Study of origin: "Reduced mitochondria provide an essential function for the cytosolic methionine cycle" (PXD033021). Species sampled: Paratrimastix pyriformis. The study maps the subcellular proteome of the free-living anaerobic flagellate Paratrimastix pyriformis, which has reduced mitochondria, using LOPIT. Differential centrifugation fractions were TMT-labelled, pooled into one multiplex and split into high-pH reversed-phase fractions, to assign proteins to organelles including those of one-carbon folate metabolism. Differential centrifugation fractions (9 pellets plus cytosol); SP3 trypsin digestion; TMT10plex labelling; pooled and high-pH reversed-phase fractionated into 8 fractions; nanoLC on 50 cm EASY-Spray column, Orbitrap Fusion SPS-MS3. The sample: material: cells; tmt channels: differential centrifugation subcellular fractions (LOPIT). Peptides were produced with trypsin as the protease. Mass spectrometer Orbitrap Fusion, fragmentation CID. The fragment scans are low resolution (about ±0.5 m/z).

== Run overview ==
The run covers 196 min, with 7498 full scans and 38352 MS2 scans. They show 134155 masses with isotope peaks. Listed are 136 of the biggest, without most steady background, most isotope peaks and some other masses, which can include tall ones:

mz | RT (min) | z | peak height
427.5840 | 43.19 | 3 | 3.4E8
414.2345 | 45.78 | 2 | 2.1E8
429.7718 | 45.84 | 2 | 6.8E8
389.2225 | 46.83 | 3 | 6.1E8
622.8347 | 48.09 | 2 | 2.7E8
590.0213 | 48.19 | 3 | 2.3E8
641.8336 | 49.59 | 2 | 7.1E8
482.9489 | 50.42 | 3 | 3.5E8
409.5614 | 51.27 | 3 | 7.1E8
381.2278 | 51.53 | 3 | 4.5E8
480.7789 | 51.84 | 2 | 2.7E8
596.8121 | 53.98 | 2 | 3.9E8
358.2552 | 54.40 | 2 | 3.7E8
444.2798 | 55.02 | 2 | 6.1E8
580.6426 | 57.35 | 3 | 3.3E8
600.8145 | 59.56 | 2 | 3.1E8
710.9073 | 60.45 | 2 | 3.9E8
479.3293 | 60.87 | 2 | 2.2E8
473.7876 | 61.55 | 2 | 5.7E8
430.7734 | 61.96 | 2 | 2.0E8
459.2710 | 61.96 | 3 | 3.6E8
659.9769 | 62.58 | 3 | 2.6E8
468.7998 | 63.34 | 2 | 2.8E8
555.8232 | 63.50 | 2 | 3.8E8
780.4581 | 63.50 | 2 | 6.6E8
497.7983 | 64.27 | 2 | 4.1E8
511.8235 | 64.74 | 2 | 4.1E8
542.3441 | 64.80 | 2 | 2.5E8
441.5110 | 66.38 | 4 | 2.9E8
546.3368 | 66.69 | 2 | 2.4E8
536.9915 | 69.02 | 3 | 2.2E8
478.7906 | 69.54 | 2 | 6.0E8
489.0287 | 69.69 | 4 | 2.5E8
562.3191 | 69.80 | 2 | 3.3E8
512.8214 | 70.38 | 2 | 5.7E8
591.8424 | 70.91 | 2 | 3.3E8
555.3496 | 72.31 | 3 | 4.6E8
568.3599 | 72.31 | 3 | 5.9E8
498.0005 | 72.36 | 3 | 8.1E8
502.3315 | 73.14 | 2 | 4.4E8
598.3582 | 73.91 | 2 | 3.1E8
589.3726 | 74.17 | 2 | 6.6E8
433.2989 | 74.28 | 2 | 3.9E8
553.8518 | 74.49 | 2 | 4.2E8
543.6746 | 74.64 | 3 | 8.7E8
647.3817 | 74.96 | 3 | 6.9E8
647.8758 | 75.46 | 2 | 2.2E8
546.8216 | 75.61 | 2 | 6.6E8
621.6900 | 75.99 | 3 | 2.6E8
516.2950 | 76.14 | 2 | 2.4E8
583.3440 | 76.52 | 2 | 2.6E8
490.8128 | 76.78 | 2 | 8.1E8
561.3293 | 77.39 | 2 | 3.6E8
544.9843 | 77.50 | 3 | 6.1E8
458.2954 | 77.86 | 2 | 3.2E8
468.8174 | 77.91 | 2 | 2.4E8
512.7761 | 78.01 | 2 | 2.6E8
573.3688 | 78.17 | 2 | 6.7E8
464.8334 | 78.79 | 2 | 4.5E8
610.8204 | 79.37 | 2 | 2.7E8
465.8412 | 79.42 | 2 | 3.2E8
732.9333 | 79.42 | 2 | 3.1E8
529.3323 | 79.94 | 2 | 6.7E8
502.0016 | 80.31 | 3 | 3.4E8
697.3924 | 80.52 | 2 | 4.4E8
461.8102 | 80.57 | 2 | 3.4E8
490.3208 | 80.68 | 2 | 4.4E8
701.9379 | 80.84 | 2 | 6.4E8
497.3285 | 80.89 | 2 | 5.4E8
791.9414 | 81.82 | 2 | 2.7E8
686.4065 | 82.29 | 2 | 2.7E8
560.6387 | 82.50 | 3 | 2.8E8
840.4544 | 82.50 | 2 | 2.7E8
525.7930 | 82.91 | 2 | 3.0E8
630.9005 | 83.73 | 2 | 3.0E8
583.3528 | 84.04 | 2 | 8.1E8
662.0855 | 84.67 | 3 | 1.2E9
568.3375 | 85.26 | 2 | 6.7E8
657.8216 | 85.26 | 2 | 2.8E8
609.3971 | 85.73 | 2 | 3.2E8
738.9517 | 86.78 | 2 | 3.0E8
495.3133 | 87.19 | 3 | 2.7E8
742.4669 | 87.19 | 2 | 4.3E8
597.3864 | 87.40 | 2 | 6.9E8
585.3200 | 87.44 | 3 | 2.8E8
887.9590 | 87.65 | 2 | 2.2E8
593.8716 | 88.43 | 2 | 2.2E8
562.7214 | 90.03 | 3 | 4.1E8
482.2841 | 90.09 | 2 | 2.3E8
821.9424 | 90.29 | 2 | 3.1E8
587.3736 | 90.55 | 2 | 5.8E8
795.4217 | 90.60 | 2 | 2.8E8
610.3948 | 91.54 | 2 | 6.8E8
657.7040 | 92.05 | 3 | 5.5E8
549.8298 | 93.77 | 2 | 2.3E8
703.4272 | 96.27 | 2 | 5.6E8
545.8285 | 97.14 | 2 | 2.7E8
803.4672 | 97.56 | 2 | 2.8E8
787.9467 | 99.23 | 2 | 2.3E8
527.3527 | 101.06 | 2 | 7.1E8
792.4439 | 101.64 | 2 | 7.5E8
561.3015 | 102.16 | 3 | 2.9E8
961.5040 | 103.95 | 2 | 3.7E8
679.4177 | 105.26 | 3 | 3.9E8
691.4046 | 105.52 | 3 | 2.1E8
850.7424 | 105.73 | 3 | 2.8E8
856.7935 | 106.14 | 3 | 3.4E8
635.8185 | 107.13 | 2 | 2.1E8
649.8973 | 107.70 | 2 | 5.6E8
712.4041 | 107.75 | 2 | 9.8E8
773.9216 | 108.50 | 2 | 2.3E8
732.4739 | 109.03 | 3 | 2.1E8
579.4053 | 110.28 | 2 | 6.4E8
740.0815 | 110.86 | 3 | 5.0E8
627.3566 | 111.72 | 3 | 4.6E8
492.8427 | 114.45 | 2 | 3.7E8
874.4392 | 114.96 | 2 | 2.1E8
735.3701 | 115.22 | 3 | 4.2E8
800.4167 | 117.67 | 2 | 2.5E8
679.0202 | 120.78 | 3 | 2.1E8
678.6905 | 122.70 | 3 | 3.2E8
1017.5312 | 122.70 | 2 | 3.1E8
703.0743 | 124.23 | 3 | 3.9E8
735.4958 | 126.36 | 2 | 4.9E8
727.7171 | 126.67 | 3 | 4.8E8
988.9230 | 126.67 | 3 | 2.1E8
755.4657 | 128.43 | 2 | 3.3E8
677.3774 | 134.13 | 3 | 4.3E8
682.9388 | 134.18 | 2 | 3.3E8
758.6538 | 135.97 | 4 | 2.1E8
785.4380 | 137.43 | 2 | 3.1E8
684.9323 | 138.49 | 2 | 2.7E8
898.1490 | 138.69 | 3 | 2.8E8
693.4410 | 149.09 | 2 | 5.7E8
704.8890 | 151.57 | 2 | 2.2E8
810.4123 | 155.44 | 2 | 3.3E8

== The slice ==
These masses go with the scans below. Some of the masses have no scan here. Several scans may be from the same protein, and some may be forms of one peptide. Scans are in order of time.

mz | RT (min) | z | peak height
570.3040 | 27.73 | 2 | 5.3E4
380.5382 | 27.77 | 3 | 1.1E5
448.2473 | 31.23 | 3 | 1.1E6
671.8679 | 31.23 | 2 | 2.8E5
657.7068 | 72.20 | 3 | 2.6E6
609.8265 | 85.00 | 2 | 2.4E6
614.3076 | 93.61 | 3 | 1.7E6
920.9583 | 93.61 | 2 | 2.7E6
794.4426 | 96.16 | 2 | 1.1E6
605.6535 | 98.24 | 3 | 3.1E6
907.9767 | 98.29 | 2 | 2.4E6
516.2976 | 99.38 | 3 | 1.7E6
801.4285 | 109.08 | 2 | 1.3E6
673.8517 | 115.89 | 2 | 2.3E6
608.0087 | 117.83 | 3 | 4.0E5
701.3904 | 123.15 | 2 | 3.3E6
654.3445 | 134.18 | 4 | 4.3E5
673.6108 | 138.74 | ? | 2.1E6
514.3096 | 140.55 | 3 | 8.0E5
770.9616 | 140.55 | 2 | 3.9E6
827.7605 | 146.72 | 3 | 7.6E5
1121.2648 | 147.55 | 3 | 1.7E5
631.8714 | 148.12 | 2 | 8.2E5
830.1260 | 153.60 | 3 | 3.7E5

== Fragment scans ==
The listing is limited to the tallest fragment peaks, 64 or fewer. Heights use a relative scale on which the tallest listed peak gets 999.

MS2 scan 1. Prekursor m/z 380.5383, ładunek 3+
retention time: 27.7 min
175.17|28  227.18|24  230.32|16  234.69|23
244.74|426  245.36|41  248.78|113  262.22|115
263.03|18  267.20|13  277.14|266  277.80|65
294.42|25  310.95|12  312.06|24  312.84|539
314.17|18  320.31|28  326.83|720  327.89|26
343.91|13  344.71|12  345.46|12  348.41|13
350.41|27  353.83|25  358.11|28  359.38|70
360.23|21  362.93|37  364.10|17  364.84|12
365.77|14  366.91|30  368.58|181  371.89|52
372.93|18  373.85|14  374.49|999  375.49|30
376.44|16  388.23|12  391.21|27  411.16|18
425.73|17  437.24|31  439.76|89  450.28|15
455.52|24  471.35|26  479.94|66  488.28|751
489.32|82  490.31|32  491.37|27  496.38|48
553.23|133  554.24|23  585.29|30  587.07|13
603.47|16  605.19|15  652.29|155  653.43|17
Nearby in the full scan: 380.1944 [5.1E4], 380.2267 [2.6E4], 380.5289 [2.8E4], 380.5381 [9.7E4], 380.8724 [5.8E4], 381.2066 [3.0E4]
Call: (+229.16)-EHGVPESR (99%)
Source protein: superoxide dismutase (PAPYR_9080, A0ABQ8UBS5)
What each peak is:
175.17|28[y1]  227.18|24[?]  230.32|16[?]  234.69|23[?]
244.74|426[y4++]  245.36|41[?]  248.78|113[b2++]  262.22|115[y2]
263.03|18[?]  267.20|13[?]  277.14|266[b3++]  277.80|65[?]
294.42|25[y5++]  310.95|12[?]  312.06|24[?]  312.84|539[?]
314.17|18[?]  320.31|28[?]  326.83|720[b4++]  327.89|26[?]
343.91|13[?]  344.71|12[?]  345.46|12[?]  348.41|13[?]
350.41|27[?]  353.83|25[?]  358.11|28[?]  359.38|70[b1]
360.23|21[b1 iso1]  362.93|37[?]  364.10|17[?]  364.84|12[?]
365.77|14[?]  366.91|30[?]  368.58|181[?]  371.89|52[?]
372.93|18[?]  373.85|14[?]  374.49|999[?]  375.49|30[?]
376.44|16[?]  388.23|12[?]  391.21|27[?]  411.16|18[?]
425.73|17[?]  437.24|31[?]  439.76|89[b6++]  450.28|15[?]
455.52|24[?]  471.35|26[?]  479.94|66[?]  488.28|751[y4]
489.32|82[y4 iso1]  490.31|32[?]  491.37|27[?]  496.38|48[b2]
553.23|133[b3]  554.24|23[b3 iso1]  585.29|30[?]  587.07|13[?]
603.47|16[?]  605.19|15[?]  652.29|155[b4]  653.43|17[b4 iso1]

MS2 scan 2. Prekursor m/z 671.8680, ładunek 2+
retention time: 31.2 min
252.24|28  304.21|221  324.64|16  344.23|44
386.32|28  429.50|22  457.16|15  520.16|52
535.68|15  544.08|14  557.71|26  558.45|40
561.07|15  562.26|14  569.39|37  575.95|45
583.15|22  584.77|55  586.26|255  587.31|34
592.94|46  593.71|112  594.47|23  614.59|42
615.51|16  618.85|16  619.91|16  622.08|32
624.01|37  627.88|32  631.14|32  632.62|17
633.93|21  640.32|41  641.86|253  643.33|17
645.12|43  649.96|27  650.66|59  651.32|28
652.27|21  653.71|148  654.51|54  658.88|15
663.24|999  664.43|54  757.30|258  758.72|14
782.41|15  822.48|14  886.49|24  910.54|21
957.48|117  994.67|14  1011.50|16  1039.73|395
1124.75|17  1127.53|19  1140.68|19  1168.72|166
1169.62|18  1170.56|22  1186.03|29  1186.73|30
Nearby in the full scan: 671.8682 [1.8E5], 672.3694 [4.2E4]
Call: (+229.16)-RAEPVGAEER (99%)
Source protein: Dynein heavy chain 17 (PAPYR_7802, A0ABQ8UEL3)
What each peak is:
252.24|28[?]  304.21|221[y2]  324.64|16[?]  344.23|44[?]
386.32|28[b1]  429.50|22[a2]  457.16|15[?]  520.16|52[?]
535.68|15[?]  544.08|14[?]  557.71|26[?]  558.45|40[a3]
561.07|15[?]  562.26|14[?]  569.39|37[b3-NH3]  575.95|45[?]
583.15|22[?]  584.77|55[?]  586.26|255[b3]  587.31|34[b3 iso1]
592.94|46[?]  593.71|112[?]  594.47|23[?]  614.59|42[?]
615.51|16[?]  618.85|16[?]  619.91|16[?]  622.08|32[?]
624.01|37[?]  627.88|32[?]  631.14|32[?]  632.62|17[?]
633.93|21[?]  640.32|41[?]  641.86|253[?]  643.33|17[?]
645.12|43[?]  649.96|27[?]  650.66|59[?]  651.32|28[?]
652.27|21[?]  653.71|148[?]  654.51|54[?]  658.88|15[?]
663.24|999[prec-H2O++]  664.43|54[?]  757.30|258[y7]  758.72|14[?]
782.41|15[?]  822.48|14[?]  886.49|24[y8]  910.54|21[b7]
957.48|117[y9]  994.67|14[?]  1011.50|16[?]  1039.73|395[b8]
1124.75|17[?]  1127.53|19[?]  1140.68|19[?]  1168.72|166[b9]
1169.62|18[b9 iso1]  1170.56|22[?]  1186.03|29[?]  1186.73|30[?]

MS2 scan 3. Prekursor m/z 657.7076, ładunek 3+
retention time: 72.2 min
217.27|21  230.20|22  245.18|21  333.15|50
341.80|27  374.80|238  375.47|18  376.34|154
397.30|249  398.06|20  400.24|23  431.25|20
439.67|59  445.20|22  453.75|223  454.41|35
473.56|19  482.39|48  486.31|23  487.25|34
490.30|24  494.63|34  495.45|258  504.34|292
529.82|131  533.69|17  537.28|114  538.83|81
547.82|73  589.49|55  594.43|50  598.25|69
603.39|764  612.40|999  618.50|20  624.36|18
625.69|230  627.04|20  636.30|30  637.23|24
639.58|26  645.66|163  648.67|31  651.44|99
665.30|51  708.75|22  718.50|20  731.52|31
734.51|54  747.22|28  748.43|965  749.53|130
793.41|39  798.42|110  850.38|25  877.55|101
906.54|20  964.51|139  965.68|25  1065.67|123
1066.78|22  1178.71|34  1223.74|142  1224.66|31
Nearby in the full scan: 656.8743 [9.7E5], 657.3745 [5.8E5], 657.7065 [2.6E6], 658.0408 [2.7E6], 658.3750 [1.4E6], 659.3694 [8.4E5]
Call: (+229.16)-AVHQQLTSEPFQK(+229.16) (99%)
Source protein: Dynein heavy chain 17 (PAPYR_7802, A0ABQ8UEL3)
What each peak is:
217.27|21[?]  230.20|22[?]  245.18|21[?]  333.15|50[?]
341.80|27[?]  374.80|238[y4++]  375.47|18[?]  376.34|154[y1]
397.30|249[b5++]  398.06|20[?]  400.24|23[b2]  431.25|20[?]
439.67|59[?]  445.20|22[?]  453.75|223[b6++]  454.41|35[?]
473.56|19[?]  482.39|48[?]  486.31|23[y2-H2O]  487.25|34[?]
490.30|24[?]  494.63|34[?]  495.45|258[b7-H2O++]  504.34|292[y2]
529.82|131[?]  533.69|17[?]  537.28|114[b3]  538.83|81[b8-H2O++]
547.82|73[b8++]  589.49|55[?]  594.43|50[?]  598.25|69[?]
603.39|764[b9-H2O++]  612.40|999[b9++]  618.50|20[?]  624.36|18[?]
625.69|230[?]  627.04|20[?]  636.30|30[?]  637.23|24[?]
639.58|26[?]  645.66|163[?]  648.67|31[?]  651.44|99[y3]
665.30|51[b4]  708.75|22[?]  718.50|20[?]  731.52|31[y4-NH3]
734.51|54[b11++]  747.22|28[?]  748.43|965[y4]  749.53|130[y4 iso1]
793.41|39[b5]  798.42|110[b12++]  850.38|25[?]  877.55|101[y5]
906.54|20[b6]  964.51|139[y6]  965.68|25[y6 iso1]  1065.67|123[y7]
1066.78|22[y7 iso1]  1178.71|34[y8]  1223.74|142[b9]  1224.66|31[b9 iso1]

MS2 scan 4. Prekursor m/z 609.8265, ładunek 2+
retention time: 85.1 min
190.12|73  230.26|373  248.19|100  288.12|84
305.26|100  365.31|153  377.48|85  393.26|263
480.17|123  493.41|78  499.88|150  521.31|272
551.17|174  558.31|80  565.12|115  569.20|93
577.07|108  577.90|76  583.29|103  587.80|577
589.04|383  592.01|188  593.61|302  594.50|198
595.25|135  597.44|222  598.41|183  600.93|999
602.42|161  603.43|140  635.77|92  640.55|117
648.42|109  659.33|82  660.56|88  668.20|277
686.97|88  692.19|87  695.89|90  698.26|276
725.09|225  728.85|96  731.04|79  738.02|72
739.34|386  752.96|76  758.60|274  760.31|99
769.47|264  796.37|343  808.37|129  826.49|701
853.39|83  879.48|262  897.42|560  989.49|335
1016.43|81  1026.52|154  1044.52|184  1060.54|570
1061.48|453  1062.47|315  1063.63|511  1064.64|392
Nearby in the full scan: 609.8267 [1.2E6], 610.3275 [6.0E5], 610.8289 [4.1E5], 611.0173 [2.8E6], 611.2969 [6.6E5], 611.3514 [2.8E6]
Call: (+229.16)-YQFAGTFR (99%)
Source protein: VPS13-like middle region domain-containing protein (PAPYR_8520, A0ABQ8UDX8)
What each peak is:
190.12|73[?]  230.26|373[?]  248.19|100[?]  288.12|84[?]
305.26|100[?]  365.31|153[a1]  377.48|85[?]  393.26|263[b1]
480.17|123[y4]  493.41|78[a2]  499.88|150[?]  521.31|272[b2]
551.17|174[y5]  558.31|80[?]  565.12|115[?]  569.20|93[?]
577.07|108[?]  577.90|76[?]  583.29|103[?]  587.80|577[?]
589.04|383[?]  592.01|188[?]  593.61|302[?]  594.50|198[?]
595.25|135[?]  597.44|222[?]  598.41|183[?]  600.93|999[prec-H2O++]
602.42|161[?]  603.43|140[?]  635.77|92[?]  640.55|117[?]
648.42|109[?]  659.33|82[?]  660.56|88[?]  668.20|277[b3]
686.97|88[?]  692.19|87[?]  695.89|90[?]  698.26|276[y6]
725.09|225[?]  728.85|96[?]  731.04|79[?]  738.02|72[?]
739.34|386[b4]  752.96|76[?]  758.60|274[?]  760.31|99[?]
769.47|264[?]  796.37|343[b5]  808.37|129[y7-H2O]  826.49|701[y7]
853.39|83[?]  879.48|262[b6-H2O]  897.42|560[b6]  989.49|335[?]
1016.43|81[?]  1026.52|154[b7-H2O]  1044.52|184[b7]  1060.54|570[?]
1061.48|453[?]  1062.47|315[?]  1063.63|511[?]  1064.64|392[?]

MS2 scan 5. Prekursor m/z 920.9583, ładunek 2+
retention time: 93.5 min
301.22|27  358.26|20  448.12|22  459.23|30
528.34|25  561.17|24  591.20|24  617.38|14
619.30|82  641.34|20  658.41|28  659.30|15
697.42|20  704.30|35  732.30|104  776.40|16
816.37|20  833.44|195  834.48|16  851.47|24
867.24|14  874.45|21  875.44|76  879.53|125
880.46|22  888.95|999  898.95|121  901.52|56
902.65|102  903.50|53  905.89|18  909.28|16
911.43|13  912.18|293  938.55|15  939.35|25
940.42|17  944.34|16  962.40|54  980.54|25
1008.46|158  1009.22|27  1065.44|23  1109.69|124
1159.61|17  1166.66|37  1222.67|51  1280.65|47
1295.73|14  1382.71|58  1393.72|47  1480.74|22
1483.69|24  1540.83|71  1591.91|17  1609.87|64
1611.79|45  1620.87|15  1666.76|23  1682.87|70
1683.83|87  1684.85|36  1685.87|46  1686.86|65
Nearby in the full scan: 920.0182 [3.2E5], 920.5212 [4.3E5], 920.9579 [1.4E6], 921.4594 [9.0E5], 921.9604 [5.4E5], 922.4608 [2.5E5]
Call: (+229.16)-AGTC(+57.02)IFEGTNLSEGR (99%)
Source protein: Cell wall regulatory locus protein (PAPYR_3051, A0ABQ8UNN9)
What each peak is:
301.22|27[b1]  358.26|20[b2]  448.12|22[y4]  459.23|30[b3]
528.34|25[?]  561.17|24[?]  591.20|24[?]  617.38|14[?]
619.30|82[b4]  641.34|20[?]  658.41|28[y6-NH3]  659.30|15[y6-NH3 iso1]
697.42|20[?]  704.30|35[?]  732.30|104[b5]  776.40|16[?]
816.37|20[?]  833.44|195[y8]  834.48|16[y8 iso1]  851.47|24[a6]
867.24|14[?]  874.45|21[?]  875.44|76[?]  879.53|125[b6]
880.46|22[b6 iso1]  888.95|999[?]  898.95|121[?]  901.52|56[?]
902.65|102[?]  903.50|53[?]  905.89|18[?]  909.28|16[?]
911.43|13[?]  912.18|293[prec-H2O++]  938.55|15[?]  939.35|25[?]
940.42|17[?]  944.34|16[?]  962.40|54[y9]  980.54|25[a7]
1008.46|158[b7]  1009.22|27[?]  1065.44|23[b8]  1109.69|124[y10]
1159.61|17[?]  1166.66|37[b9]  1222.67|51[y11]  1280.65|47[b10]
1295.73|14[?]  1382.71|58[y12]  1393.72|47[b11]  1480.74|22[b12]
1483.69|24[y13]  1540.83|71[y14]  1591.91|17[?]  1609.87|64[b13]
1611.79|45[?]  1620.87|15[?]  1666.76|23[b14]  1682.87|70[?]
1683.83|87[?]  1684.85|36[?]  1685.87|46[?]  1686.86|65[?]

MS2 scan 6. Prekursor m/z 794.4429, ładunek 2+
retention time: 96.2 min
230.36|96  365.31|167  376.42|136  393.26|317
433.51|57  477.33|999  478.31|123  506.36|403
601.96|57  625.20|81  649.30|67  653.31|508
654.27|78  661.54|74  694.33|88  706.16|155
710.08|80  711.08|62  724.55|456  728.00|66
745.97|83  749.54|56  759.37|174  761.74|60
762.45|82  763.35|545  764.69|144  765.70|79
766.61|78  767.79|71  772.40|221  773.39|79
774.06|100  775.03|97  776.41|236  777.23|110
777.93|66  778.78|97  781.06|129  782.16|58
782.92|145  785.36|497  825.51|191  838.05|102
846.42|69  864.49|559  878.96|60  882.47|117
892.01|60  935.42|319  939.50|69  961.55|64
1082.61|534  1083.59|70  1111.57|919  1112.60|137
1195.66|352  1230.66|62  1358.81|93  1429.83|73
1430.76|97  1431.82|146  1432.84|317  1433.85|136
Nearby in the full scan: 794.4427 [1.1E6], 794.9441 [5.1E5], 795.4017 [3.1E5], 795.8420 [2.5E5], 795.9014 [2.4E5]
Call: (+229.16)-YLFATGGGDTK(+229.16) (99%)
Source protein: Chromatin assembly factor 1 subunit B (PAPYR_10217, A0ABQ8U9D7)
What each peak is:
230.36|96[?]  365.31|167[a1]  376.42|136[y1]  393.26|317[b1]
433.51|57[?]  477.33|999[y2]  478.31|123[?]  506.36|403[b2]
601.96|57[?]  625.20|81[?]  649.30|67[y4]  653.31|508[b3]
654.27|78[b3 iso1]  661.54|74[?]  694.33|88[?]  706.16|155[?]
710.08|80[?]  711.08|62[?]  724.55|456[b4]  728.00|66[?]
745.97|83[?]  749.54|56[?]  759.37|174[?]  761.74|60[?]
762.45|82[?]  763.35|545[y6]  764.69|144[?]  765.70|79[?]
766.61|78[?]  767.79|71[?]  772.40|221[?]  773.39|79[?]
774.06|100[?]  775.03|97[?]  776.41|236[?]  777.23|110[?]
777.93|66[?]  778.78|97[?]  781.06|129[?]  782.16|58[?]
782.92|145[?]  785.36|497[prec-H2O++]  825.51|191[b5]  838.05|102[?]
846.42|69[y7-H2O]  864.49|559[y7]  878.96|60[?]  882.47|117[b6]
892.01|60[?]  935.42|319[y8]  939.50|69[b7]  961.55|64[?]
1082.61|534[y9]  1083.59|70[?]  1111.57|919[b9]  1112.60|137[b9 iso1]
1195.66|352[y10]  1230.66|62[?]  1358.81|93[?]  1429.83|73[?]
1430.76|97[?]  1431.82|146[?]  1432.84|317[?]  1433.85|136[?]

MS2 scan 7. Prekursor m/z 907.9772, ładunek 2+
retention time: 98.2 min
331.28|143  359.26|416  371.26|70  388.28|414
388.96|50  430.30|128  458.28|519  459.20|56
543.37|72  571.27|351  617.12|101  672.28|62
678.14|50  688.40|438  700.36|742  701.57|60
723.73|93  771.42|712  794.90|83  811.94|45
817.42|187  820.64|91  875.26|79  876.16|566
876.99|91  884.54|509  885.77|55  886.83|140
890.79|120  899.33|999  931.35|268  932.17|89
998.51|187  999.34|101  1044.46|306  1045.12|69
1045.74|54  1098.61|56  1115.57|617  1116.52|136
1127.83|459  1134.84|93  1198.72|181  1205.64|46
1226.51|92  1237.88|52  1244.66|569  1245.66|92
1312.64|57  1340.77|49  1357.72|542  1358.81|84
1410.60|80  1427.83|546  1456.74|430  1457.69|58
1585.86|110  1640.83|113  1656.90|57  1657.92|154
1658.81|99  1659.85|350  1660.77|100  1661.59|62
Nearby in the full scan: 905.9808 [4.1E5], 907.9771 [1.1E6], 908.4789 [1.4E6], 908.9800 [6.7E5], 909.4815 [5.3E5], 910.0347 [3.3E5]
Call: (+229.16)-EVIEALNEANDNVR (99%)
Source protein: Dynein heavy chain 17 (PAPYR_7802, A0ABQ8UEL3)
What each peak is:
331.28|143[a1]  359.26|416[b1]  371.26|70[y3-NH3]  388.28|414[y3]
388.96|50[?]  430.30|128[a2]  458.28|519[b2]  459.20|56[b2 iso1]
543.37|72[a3]  571.27|351[b3]  617.12|101[?]  672.28|62[?]
678.14|50[?]  688.40|438[y6]  700.36|742[b4]  701.57|60[?]
723.73|93[?]  771.42|712[b5]  794.90|83[?]  811.94|45[?]
817.42|187[y7]  820.64|91[?]  875.26|79[?]  876.16|566[?]
876.99|91[?]  884.54|509[b6]  885.77|55[?]  886.83|140[?]
890.79|120[?]  899.33|999[prec-H2O++]  931.35|268[y8]  932.17|89[y8 iso1]
998.51|187[b7]  999.34|101[b7 iso1]  1044.46|306[y9]  1045.12|69[?]
1045.74|54[?]  1098.61|56[y10-NH3]  1115.57|617[y10]  1116.52|136[y10 iso1]
1127.83|459[?]  1134.84|93[?]  1198.72|181[b9]  1205.64|46[?]
1226.51|92[y11-H2O]  1237.88|52[?]  1244.66|569[y11]  1245.66|92[y11 iso1]
1312.64|57[b10]  1340.77|49[y12-NH3]  1357.72|542[y12]  1358.81|84[y12 iso1]
1410.60|80[b11-NH3]  1427.83|546[b11]  1456.74|430[y13]  1457.69|58[y13 iso1]
1585.86|110[?]  1640.83|113[b13]  1656.90|57[?]  1657.92|154[?]
1658.81|99[?]  1659.85|350[?]  1660.77|100[?]  1661.59|62[?]

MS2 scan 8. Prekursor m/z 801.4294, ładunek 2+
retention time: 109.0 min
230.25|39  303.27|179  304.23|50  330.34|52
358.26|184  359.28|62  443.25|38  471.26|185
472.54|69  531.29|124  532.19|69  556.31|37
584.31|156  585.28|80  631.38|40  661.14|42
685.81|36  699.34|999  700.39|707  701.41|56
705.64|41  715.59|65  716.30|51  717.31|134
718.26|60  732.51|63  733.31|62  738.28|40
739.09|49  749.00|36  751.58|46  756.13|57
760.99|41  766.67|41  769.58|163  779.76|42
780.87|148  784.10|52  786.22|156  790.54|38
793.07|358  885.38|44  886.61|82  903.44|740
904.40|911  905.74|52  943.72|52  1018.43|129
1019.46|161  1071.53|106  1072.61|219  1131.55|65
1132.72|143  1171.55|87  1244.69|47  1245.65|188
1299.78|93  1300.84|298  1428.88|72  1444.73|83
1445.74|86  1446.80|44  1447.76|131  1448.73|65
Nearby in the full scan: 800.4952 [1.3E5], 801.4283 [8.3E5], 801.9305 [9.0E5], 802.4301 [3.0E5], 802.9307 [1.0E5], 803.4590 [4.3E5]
Call: (+229.16)-QLIDWGEVEQR (99%)
Source protein: superoxide dismutase (PAPYR_9080, A0ABQ8UBS5)
What each peak is:
230.25|39[?]  303.27|179[y2]  304.23|50[?]  330.34|52[a1]
358.26|184[b1]  359.28|62[?]  443.25|38[a2]  471.26|185[b2]
472.54|69[?]  531.29|124[y4]  532.19|69[?]  556.31|37[a3]
584.31|156[b3]  585.28|80[b3 iso1]  631.38|40[?]  661.14|42[?]
685.81|36[?]  699.34|999[b4]  700.39|707[?]  701.41|56[?]
705.64|41[?]  715.59|65[?]  716.30|51[?]  717.31|134[y6]
718.26|60[y6 iso1]  732.51|63[?]  733.31|62[?]  738.28|40[?]
739.09|49[?]  749.00|36[?]  751.58|46[?]  756.13|57[?]
760.99|41[?]  766.67|41[?]  769.58|163[?]  779.76|42[?]
780.87|148[?]  784.10|52[?]  786.22|156[?]  790.54|38[?]
793.07|358[?]  885.38|44[?]  886.61|82[?]  903.44|740[y7]
904.40|911[?]  905.74|52[?]  943.72|52[?]  1018.43|129[y8]
1019.46|161[?]  1071.53|106[b7]  1072.61|219[?]  1131.55|65[y9]
1132.72|143[?]  1171.55|87[?]  1244.69|47[y10]  1245.65|188[?]
1299.78|93[b9]  1300.84|298[?]  1428.88|72[?]  1444.73|83[?]
1445.74|86[?]  1446.80|44[?]  1447.76|131[?]  1448.73|65[?]

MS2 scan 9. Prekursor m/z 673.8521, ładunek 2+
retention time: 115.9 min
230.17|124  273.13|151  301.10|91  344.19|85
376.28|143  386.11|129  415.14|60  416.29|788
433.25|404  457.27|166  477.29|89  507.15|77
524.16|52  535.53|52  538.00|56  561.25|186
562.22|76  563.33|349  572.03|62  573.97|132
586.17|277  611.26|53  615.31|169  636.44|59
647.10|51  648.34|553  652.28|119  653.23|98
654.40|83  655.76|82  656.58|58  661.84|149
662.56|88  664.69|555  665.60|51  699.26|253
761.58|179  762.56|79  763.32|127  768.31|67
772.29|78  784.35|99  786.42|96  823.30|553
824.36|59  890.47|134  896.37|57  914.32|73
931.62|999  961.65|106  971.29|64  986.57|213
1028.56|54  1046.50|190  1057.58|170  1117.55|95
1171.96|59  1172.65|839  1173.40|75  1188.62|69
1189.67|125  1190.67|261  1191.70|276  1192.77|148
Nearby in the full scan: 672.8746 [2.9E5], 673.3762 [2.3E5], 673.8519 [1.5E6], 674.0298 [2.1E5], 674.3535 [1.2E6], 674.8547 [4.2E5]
Call: (+229.16)-ADFIFYADR (95%)
Source protein: superoxide dismutase (PAPYR_9080, A0ABQ8UBS5)
What each peak is:
230.17|124[?]  273.13|151[y2-NH3 or a1]  301.10|91[b1]  344.19|85[y3-NH3]
376.28|143[?]  386.11|129[?]  415.14|60[?]  416.29|788[b2]
433.25|404[?]  457.27|166[y7-H2O++]  477.29|89[?]  507.15|77[?]
524.16|52[?]  535.53|52[?]  538.00|56[?]  561.25|186[?]
562.22|76[?]  563.33|349[b3]  572.03|62[?]  573.97|132[?]
586.17|277[?]  611.26|53[?]  615.31|169[?]  636.44|59[?]
647.10|51[?]  648.34|553[?]  652.28|119[?]  653.23|98[?]
654.40|83[?]  655.76|82[?]  656.58|58[?]  661.84|149[?]
662.56|88[?]  664.69|555[prec-H2O++]  665.60|51[?]  699.26|253[?]
761.58|179[?]  762.56|79[?]  763.32|127[?]  768.31|67[?]
772.29|78[?]  784.35|99[y6]  786.42|96[?]  823.30|553[b5]
824.36|59[b5 iso1]  890.47|134[?]  896.37|57[?]  914.32|73[?]
931.62|999[y7]  961.65|106[?]  971.29|64[?]  986.57|213[b6]
1028.56|54[y8-H2O]  1046.50|190[y8]  1057.58|170[b7]  1117.55|95[?]
1171.96|59[?]  1172.65|839[b8]  1173.40|75[?]  1188.62|69[?]
1189.67|125[?]  1190.67|261[?]  1191.70|276[?]  1192.77|148[?]

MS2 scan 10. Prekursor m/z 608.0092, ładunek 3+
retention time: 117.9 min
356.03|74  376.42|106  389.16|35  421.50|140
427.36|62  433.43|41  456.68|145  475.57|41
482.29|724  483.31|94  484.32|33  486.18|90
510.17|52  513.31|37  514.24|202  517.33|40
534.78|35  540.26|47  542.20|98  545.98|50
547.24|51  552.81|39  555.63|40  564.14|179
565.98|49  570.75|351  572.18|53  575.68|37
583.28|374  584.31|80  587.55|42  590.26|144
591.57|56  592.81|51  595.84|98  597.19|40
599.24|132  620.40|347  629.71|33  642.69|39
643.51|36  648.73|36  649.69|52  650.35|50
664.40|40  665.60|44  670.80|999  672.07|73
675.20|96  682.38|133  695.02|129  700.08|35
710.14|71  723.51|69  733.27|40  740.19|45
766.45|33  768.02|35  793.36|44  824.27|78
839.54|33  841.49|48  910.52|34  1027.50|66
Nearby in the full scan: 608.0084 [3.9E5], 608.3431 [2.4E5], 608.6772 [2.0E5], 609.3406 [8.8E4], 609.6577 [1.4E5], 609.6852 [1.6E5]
Call: (+229.16)-GSPAPAMADLVTPPLR (99%)
Source protein: VPS13-like middle region domain-containing protein (PAPYR_8520, A0ABQ8UDX8)
What each peak is:
356.03|74[?]  376.42|106[?]  389.16|35[?]  421.50|140[?]
427.36|62[?]  433.43|41[?]  456.68|145[b8++]  475.57|41[?]
482.29|724[y4]  483.31|94[y4 iso1]  484.32|33[?]  486.18|90[?]
510.17|52[?]  513.31|37[?]  514.24|202[b9++ or a4]  517.33|40[?]
534.78|35[?]  540.26|47[?]  542.20|98[b4]  545.98|50[?]
547.24|51[?]  552.81|39[?]  555.63|40[?]  564.14|179[?]
565.98|49[?]  570.75|351[b10++]  572.18|53[?]  575.68|37[?]
583.28|374[y5]  584.31|80[y5 iso1]  587.55|42[?]  590.26|144[?]
591.57|56[?]  592.81|51[?]  595.84|98[?]  597.19|40[?]
599.24|132[?]  620.40|347[b11++]  629.71|33[?]  642.69|39[?]
643.51|36[?]  648.73|36[?]  649.69|52[?]  650.35|50[?]
664.40|40[?]  665.60|44[?]  670.80|999[b12++]  672.07|73[?]
675.20|96[?]  682.38|133[y6]  695.02|129[?]  700.08|35[?]
710.14|71[?]  723.51|69[?]  733.27|40[?]  740.19|45[?]
766.45|33[?]  768.02|35[?]  793.36|44[?]  824.27|78[?]
839.54|33[?]  841.49|48[b7]  910.52|34[y8]  1027.50|66[b9]

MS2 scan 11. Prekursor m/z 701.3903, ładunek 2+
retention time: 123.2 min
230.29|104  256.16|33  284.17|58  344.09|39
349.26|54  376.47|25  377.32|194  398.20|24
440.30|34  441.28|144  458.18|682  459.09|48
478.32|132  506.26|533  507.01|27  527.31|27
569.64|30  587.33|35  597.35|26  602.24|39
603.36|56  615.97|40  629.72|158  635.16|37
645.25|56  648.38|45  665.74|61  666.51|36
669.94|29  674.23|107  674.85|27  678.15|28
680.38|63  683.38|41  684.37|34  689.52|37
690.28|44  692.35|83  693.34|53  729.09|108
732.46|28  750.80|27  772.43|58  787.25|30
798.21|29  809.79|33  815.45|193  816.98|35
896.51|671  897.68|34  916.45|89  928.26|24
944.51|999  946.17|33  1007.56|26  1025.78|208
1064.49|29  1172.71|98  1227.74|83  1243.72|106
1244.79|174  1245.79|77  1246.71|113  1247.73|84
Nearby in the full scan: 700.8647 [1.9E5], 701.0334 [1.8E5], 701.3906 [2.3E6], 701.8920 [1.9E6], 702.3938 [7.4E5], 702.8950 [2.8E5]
Call: (+229.16)-FEPVLEPWR (95%)
Source protein: VPS13-like middle region domain-containing protein (PAPYR_8520, A0ABQ8UDX8)
What each peak is:
230.29|104[?]  256.16|33[?]  284.17|58[?]  344.09|39[y2-NH3]
349.26|54[a1]  376.47|25[?]  377.32|194[b1]  398.20|24[?]
440.30|34[?]  441.28|144[y3-NH3]  458.18|682[y3]  459.09|48[y3 iso1]
478.32|132[a2]  506.26|533[b2]  507.01|27[?]  527.31|27[?]
569.64|30[?]  587.33|35[y4]  597.35|26[?]  602.24|39[?]
603.36|56[b3]  615.97|40[?]  629.72|158[?]  635.16|37[?]
645.25|56[?]  648.38|45[?]  665.74|61[?]  666.51|36[?]
669.94|29[?]  674.23|107[?]  674.85|27[?]  678.15|28[?]
680.38|63[?]  683.38|41[y5-NH3]  684.37|34[?]  689.52|37[?]
690.28|44[?]  692.35|83[prec-H2O++]  693.34|53[?]  729.09|108[?]
732.46|28[?]  750.80|27[?]  772.43|58[?]  787.25|30[?]
798.21|29[?]  809.79|33[?]  815.45|193[b5]  816.98|35[?]
896.51|671[y7]  897.68|34[y7 iso1]  916.45|89[a6]  928.26|24[?]
944.51|999[b6]  946.17|33[?]  1007.56|26[y8-H2O]  1025.78|208[y8]
1064.49|29[?]  1172.71|98[?]  1227.74|83[b8]  1243.72|106[?]
1244.79|174[?]  1245.79|77[?]  1246.71|113[?]  1247.73|84[?]

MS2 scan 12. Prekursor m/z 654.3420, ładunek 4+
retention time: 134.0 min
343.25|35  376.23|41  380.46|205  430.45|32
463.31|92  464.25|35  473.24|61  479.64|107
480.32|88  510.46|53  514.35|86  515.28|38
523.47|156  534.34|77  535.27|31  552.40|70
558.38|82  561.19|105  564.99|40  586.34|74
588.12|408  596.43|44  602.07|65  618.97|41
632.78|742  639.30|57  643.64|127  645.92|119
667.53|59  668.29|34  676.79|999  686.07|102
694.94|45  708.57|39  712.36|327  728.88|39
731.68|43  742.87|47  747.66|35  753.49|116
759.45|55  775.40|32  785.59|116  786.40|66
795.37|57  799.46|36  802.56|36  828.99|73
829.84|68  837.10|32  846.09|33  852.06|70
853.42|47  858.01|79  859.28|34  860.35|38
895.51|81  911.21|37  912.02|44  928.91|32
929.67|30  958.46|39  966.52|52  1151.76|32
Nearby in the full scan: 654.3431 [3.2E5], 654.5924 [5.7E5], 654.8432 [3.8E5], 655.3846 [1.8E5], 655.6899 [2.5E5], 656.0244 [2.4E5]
Call: (+229.16)-GAELMAGVSFAPTSFC(+57.02)PQASK(+229.16) (99%)
Source protein: Cell wall regulatory locus protein (PAPYR_3051, A0ABQ8UNN9)
What each peak is:
343.25|35[?]  376.23|41[y1]  380.46|205[y5++]  430.45|32[?]
463.31|92[y2]  464.25|35[y2 iso1]  473.24|61[?]  479.64|107[?]
480.32|88[?]  510.46|53[?]  514.35|86[?]  515.28|38[?]
523.47|156[b9++]  534.34|77[y3]  535.27|31[y3 iso1]  552.40|70[?]
558.38|82[?]  561.19|105[?]  564.99|40[?]  586.34|74[?]
588.12|408[b10-H2O++]  596.43|44[?]  602.07|65[?]  618.97|41[?]
632.78|742[b11++]  639.30|57[?]  643.64|127[?]  645.92|119[?]
667.53|59[?]  668.29|34[?]  676.79|999[y10++]  686.07|102[?]
694.94|45[?]  708.57|39[?]  712.36|327[y11++]  728.88|39[?]
731.68|43[?]  742.87|47[?]  747.66|35[?]  753.49|116[?]
759.45|55[y5]  775.40|32[?]  785.59|116[y12++]  786.40|66[?]
795.37|57[?]  799.46|36[?]  802.56|36[b6]  828.99|73[y13++]
829.84|68[?]  837.10|32[?]  846.09|33[?]  852.06|70[?]
853.42|47[?]  858.01|79[?]  859.28|34[?]  860.35|38[?]
895.51|81[?]  911.21|37[?]  912.02|44[?]  928.91|32[?]
929.67|30[?]  958.46|39[b8]  966.52|52[?]  1151.76|32[?]

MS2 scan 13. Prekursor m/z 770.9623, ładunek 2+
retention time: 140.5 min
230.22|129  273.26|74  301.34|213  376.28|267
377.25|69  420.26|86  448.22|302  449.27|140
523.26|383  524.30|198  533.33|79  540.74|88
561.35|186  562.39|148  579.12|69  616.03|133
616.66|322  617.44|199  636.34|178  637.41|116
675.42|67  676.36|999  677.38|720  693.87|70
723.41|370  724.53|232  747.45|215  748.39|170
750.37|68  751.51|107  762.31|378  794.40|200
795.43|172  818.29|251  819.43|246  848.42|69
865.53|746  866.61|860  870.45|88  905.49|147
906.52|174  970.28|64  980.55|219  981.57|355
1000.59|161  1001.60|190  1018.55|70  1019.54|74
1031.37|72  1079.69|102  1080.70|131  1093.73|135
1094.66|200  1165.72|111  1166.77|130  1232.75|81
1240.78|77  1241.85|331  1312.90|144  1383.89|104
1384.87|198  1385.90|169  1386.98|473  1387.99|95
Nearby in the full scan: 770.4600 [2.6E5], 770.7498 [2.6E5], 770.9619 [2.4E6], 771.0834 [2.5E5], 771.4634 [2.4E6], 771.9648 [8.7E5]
Call: (+229.16)-AFLDAASIFK(+229.16) (99%)
Source protein: Dynein heavy chain 17 (PAPYR_7802, A0ABQ8UEL3)
What each peak is:
230.22|129[?]  273.26|74[a1]  301.34|213[?]  376.28|267[y1]
377.25|69[y1 iso1]  420.26|86[a2]  448.22|302[b2]  449.27|140[?]
523.26|383[y2]  524.30|198[?]  533.33|79[a3]  540.74|88[?]
561.35|186[b3]  562.39|148[?]  579.12|69[?]  616.03|133[?]
616.66|322[?]  617.44|199[?]  636.34|178[y3]  637.41|116[?]
675.42|67[?]  676.36|999[b4]  677.38|720[?]  693.87|70[?]
723.41|370[y4]  724.53|232[?]  747.45|215[b5]  748.39|170[?]
750.37|68[?]  751.51|107[?]  762.31|378[prec-H2O++]  794.40|200[y5]
795.43|172[?]  818.29|251[b6]  819.43|246[?]  848.42|69[y6-NH3]
865.53|746[y6]  866.61|860[?]  870.45|88[?]  905.49|147[b7]
906.52|174[?]  970.28|64[?]  980.55|219[y7]  981.57|355[?]
1000.59|161[b8-H2O]  1001.60|190[?]  1018.55|70[b8]  1019.54|74[?]
1031.37|72[?]  1079.69|102[?]  1080.70|131[?]  1093.73|135[y8]
1094.66|200[?]  1165.72|111[b9]  1166.77|130[?]  1232.75|81[?]
1240.78|77[y9]  1241.85|331[?]  1312.90|144[?]  1383.89|104[?]
1384.87|198[?]  1385.90|169[?]  1386.98|473[?]  1387.99|95[?]

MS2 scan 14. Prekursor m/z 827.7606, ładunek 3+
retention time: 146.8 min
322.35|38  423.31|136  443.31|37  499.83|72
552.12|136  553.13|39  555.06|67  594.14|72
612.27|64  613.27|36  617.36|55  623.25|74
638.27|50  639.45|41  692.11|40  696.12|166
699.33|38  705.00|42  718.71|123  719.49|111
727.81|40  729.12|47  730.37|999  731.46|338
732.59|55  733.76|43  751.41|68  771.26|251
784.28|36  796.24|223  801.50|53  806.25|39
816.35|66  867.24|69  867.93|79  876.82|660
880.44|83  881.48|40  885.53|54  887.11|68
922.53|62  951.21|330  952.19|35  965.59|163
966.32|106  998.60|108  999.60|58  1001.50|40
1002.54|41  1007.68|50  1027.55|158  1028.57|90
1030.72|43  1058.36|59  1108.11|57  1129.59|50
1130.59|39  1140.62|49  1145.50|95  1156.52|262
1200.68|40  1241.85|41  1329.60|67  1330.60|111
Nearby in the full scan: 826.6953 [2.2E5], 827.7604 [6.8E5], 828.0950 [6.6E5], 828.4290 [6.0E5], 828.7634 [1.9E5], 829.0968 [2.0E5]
Call: (+229.16)-STGAAIPPNAMTLFEQAETFR (99%)
Source protein: Dynein heavy chain 17 (PAPYR_7802, A0ABQ8UEL3)
What each peak is:
322.35|38[y2]  423.31|136[y3]  443.31|37[?]  499.83|72[?]
552.12|136[y4]  553.13|39[y4 iso1]  555.06|67[?]  594.14|72[?]
612.27|64[?]  613.27|36[?]  617.36|55[b5]  623.25|74[y5]
638.27|50[?]  639.45|41[?]  692.11|40[?]  696.12|166[?]
699.33|38[?]  705.00|42[?]  718.71|123[?]  719.49|111[?]
727.81|40[?]  729.12|47[?]  730.37|999[b6]  731.46|338[b6 iso1]
732.59|55[?]  733.76|43[?]  751.41|68[y6]  771.26|251[?]
784.28|36[?]  796.24|223[?]  801.50|53[b14++]  806.25|39[?]
816.35|66[?]  867.24|69[?]  867.93|79[?]  876.82|660[y15++]
880.44|83[y7]  881.48|40[y7 iso1]  885.53|54[?]  887.11|68[?]
922.53|62[?]  951.21|330[?]  952.19|35[?]  965.59|163[b17++]
966.32|106[?]  998.60|108[?]  999.60|58[?]  1001.50|40[?]
1002.54|41[?]  1007.68|50[?]  1027.55|158[y8]  1028.57|90[y8 iso1]
1030.72|43[?]  1058.36|59[?]  1108.11|57[?]  1129.59|50[?]
1130.59|39[?]  1140.62|49[y9]  1145.50|95[b20-H2O++ or b20-NH3++]  1156.52|262[?]
1200.68|40[?]  1241.85|41[?]  1329.60|67[?]  1330.60|111[?]

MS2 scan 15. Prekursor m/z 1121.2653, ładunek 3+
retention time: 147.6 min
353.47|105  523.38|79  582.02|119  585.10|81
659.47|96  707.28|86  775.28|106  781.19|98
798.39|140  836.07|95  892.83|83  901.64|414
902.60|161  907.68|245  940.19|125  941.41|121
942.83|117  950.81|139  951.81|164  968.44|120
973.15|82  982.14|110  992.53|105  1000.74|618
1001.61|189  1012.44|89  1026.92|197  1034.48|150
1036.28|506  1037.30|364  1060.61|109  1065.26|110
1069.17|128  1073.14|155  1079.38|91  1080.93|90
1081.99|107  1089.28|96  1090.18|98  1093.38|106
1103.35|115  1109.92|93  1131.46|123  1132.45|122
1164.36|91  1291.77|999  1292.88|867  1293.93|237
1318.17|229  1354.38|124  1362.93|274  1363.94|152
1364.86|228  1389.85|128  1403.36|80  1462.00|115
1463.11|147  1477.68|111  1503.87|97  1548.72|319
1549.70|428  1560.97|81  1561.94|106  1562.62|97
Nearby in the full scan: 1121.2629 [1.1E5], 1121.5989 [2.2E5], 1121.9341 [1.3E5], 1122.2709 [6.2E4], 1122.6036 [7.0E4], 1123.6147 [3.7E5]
Call: (+229.16)-ADAEGGGSSVAWC(+57.02)APGVVVAPTPVVAAAPTVLR (90%)
Source protein: VPS13-like middle region domain-containing protein (PAPYR_8520, A0ABQ8UDX8)
What each peak is:
353.47|105[?]  523.38|79[?]  582.02|119[?]  585.10|81[?]
659.47|96[?]  707.28|86[?]  775.28|106[?]  781.19|98[y16++]
798.39|140[y8]  836.07|95[?]  892.83|83[?]  901.64|414[b17++]
902.60|161[?]  907.68|245[y19++]  940.19|125[?]  941.41|121[?]
942.83|117[?]  950.81|139[?]  951.81|164[?]  968.44|120[?]
973.15|82[?]  982.14|110[?]  992.53|105[?]  1000.74|618[b19++]
1001.61|189[?]  1012.44|89[?]  1026.92|197[?]  1034.48|150[?]
1036.28|506[b20++]  1037.30|364[?]  1060.61|109[b10]  1065.26|110[?]
1069.17|128[?]  1073.14|155[?]  1079.38|91[?]  1080.93|90[?]
1081.99|107[?]  1089.28|96[?]  1090.18|98[?]  1093.38|106[?]
1103.35|115[?]  1109.92|93[?]  1131.46|123[b11]  1132.45|122[?]
1164.36|91[?]  1291.77|999[y13]  1292.88|867[y13 iso1]  1293.93|237[?]
1318.17|229[b26++]  1354.38|124[?]  1362.93|274[y14]  1363.94|152[y14 iso1]
1364.86|228[?]  1389.85|128[?]  1403.36|80[?]  1462.00|115[y15]
1463.11|147[?]  1477.68|111[b13]  1503.87|97[?]  1548.72|319[b14]
1549.70|428[?]  1560.97|81[y16]  1561.94|106[?]  1562.62|97[?]

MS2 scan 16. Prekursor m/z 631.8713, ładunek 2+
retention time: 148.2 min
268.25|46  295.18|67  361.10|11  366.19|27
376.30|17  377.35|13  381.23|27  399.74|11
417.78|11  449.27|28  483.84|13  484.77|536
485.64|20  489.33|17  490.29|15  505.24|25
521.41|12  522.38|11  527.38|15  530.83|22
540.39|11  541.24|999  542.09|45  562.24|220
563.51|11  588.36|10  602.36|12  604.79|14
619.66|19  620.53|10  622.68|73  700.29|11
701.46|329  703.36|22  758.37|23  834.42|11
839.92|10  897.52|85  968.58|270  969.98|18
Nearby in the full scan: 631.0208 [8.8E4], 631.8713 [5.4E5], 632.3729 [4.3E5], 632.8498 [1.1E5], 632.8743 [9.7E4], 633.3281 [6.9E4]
Call: (+229.16)-FQPVPVALY (99%)
Source protein: Cell wall regulatory locus protein (PAPYR_3051, A0ABQ8UNN9)
What each peak is:
268.25|46[?]  295.18|67[y2]  361.10|11[?]  366.19|27[y3]
376.30|17[?]  377.35|13[?]  381.23|27[?]  399.74|11[?]
417.78|11[?]  449.27|28[?]  483.84|13[?]  484.77|536[?]
485.64|20[?]  489.33|17[?]  490.29|15[?]  505.24|25[b2]
521.41|12[?]  522.38|11[?]  527.38|15[?]  530.83|22[?]
540.39|11[?]  541.24|999[?]  542.09|45[?]  562.24|220[y5]
563.51|11[?]  588.36|10[?]  602.36|12[?]  604.79|14[?]
619.66|19[?]  620.53|10[?]  622.68|73[?]  700.29|11[?]
701.46|329[b4]  703.36|22[?]  758.37|23[y7]  834.42|11[?]
839.92|10[?]  897.52|85[b6]  968.58|270[b7]  969.98|18[?]

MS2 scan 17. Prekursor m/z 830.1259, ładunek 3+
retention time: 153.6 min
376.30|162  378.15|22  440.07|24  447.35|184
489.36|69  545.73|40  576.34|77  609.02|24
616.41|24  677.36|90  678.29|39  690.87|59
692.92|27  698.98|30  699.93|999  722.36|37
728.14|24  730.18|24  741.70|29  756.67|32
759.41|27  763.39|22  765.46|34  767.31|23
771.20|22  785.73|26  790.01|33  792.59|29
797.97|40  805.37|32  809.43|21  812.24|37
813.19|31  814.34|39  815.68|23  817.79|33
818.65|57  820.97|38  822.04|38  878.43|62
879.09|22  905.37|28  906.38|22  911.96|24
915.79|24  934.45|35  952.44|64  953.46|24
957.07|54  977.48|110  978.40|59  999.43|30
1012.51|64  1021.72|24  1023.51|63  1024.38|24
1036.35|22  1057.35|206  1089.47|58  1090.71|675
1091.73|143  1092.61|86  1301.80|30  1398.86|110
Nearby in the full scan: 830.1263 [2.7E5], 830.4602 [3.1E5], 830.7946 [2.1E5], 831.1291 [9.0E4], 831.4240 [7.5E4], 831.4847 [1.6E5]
Call: (+229.16)-TVADFDVLPPIDADLTEAK(+229.16) (99%)
Source protein: VPS13-like middle region domain-containing protein (PAPYR_8520, A0ABQ8UDX8)
What each peak is:
376.30|162[y1]  378.15|22[?]  440.07|24[?]  447.35|184[y2]
489.36|69[?]  545.73|40[?]  576.34|77[y3]  609.02|24[?]
616.41|24[b4]  677.36|90[y4]  678.29|39[y4 iso1]  690.87|59[?]
692.92|27[?]  698.98|30[?]  699.93|999[?]  722.36|37[?]
728.14|24[?]  730.18|24[?]  741.70|29[?]  756.67|32[?]
759.41|27[?]  763.39|22[b5]  765.46|34[?]  767.31|23[?]
771.20|22[?]  785.73|26[?]  790.01|33[?]  792.59|29[b13++]
797.97|40[?]  805.37|32[?]  809.43|21[?]  812.24|37[?]
813.19|31[?]  814.34|39[?]  815.68|23[?]  817.79|33[?]
818.65|57[?]  820.97|38[?]  822.04|38[?]  878.43|62[b6]
879.09|22[?]  905.37|28[?]  906.38|22[?]  911.96|24[?]
915.79|24[?]  934.45|35[?]  952.44|64[?]  953.46|24[?]
957.07|54[b16++]  977.48|110[b7]  978.40|59[b7 iso1]  999.43|30[?]
1012.51|64[?]  1021.72|24[?]  1023.51|63[?]  1024.38|24[?]
1036.35|22[?]  1057.35|206[b18++]  1089.47|58[?]  1090.71|675[b8]
1091.73|143[?]  1092.61|86[?]  1301.80|30[y10]  1398.86|110[y11]

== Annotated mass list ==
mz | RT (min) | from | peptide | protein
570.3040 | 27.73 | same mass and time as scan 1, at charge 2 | (+229.16)-EHGVPESR | superoxide dismutase (A0ABQ8UBS5)
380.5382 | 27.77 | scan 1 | (+229.16)-EHGVPESR | superoxide dismutase (A0ABQ8UBS5)
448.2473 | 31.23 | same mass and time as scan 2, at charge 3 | (+229.16)-RAEPVGAEER | Dynein heavy chain 17 (A0ABQ8UEL3)
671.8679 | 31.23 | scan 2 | (+229.16)-RAEPVGAEER | Dynein heavy chain 17 (A0ABQ8UEL3)
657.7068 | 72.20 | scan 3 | (+229.16)-AVHQQLTSEPFQK(+229.16) | Dynein heavy chain 17 (A0ABQ8UEL3)
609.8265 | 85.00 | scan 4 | (+229.16)-YQFAGTFR | VPS13-like middle region domain-containing protein (A0ABQ8UDX8)
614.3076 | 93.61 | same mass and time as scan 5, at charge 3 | (+229.16)-AGTC(+57.02)IFEGTNLSEGR | Cell wall regulatory locus protein (A0ABQ8UNN9)
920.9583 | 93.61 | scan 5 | (+229.16)-AGTC(+57.02)IFEGTNLSEGR | Cell wall regulatory locus protein (A0ABQ8UNN9)
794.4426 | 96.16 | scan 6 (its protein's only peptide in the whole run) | (+229.16)-YLFATGGGDTK(+229.16) | Chromatin assembly factor 1 subunit B (A0ABQ8U9D7) (rests on one peptide)
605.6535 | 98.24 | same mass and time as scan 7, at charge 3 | (+229.16)-EVIEALNEANDNVR | Dynein heavy chain 17 (A0ABQ8UEL3)
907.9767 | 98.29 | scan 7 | (+229.16)-EVIEALNEANDNVR | Dynein heavy chain 17 (A0ABQ8UEL3)
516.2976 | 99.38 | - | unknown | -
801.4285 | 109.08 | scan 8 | (+229.16)-QLIDWGEVEQR | superoxide dismutase (A0ABQ8UBS5)
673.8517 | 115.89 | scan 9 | (+229.16)-ADFIFYADR | superoxide dismutase (A0ABQ8UBS5)
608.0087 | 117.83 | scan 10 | (+229.16)-GSPAPAMADLVTPPLR | VPS13-like middle region domain-containing protein (A0ABQ8UDX8)
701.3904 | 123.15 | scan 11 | (+229.16)-FEPVLEPWR | VPS13-like middle region domain-containing protein (A0ABQ8UDX8)
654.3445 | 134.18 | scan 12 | (+229.16)-GAELMAGVSFAPTSFC(+57.02)PQASK(+229.16) | Cell wall regulatory locus protein (A0ABQ8UNN9)
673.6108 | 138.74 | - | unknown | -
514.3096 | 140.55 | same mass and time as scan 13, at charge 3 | (+229.16)-AFLDAASIFK(+229.16) | Dynein heavy chain 17 (A0ABQ8UEL3)
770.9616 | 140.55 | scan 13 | (+229.16)-AFLDAASIFK(+229.16) | Dynein heavy chain 17 (A0ABQ8UEL3)
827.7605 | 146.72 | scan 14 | (+229.16)-STGAAIPPNAMTLFEQAETFR | Dynein heavy chain 17 (A0ABQ8UEL3)
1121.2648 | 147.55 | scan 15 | (+229.16)-ADAEGGGSSVAWC(+57.02)APGVVVAPTPVVAAAPTVLR | VPS13-like middle region domain-containing protein (A0ABQ8UDX8)
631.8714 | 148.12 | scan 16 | (+229.16)-FQPVPVALY | Cell wall regulatory locus protein (A0ABQ8UNN9)
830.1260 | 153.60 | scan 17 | (+229.16)-TVADFDVLPPIDADLTEAK(+229.16) | VPS13-like middle region domain-containing protein (A0ABQ8UDX8)

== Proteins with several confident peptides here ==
- Scans 1, 8 and 9: 3 peptides of superoxide dismutase (PAPYR_9080, A0ABQ8UBS5). These scans cover residues 34-42, 158-165 and 572-582 of its 596 residues.
- Scans 2, 3, 7, 13 and 14: 5 peptides of Dynein heavy chain 17 (PAPYR_7802, A0ABQ8UEL3). These scans cover residues 83-92, 268-280, 302-315, 382-391 and 722-742 of its 4837 residues.
- Scans 4, 10, 11, 15 and 17: 5 peptides of VPS13-like middle region domain-containing protein (PAPYR_8520, A0ABQ8UDX8). These scans cover residues 646-678, 849-856, 1006-1021, 1497-1505 and 1663-1681 of its 1712 residues.
- Scans 5, 12 and 16: 3 peptides of Cell wall regulatory locus protein (PAPYR_3051, A0ABQ8UNN9). These scans cover residues 293-307, 340-360 and 379-387 of its 1778 residues.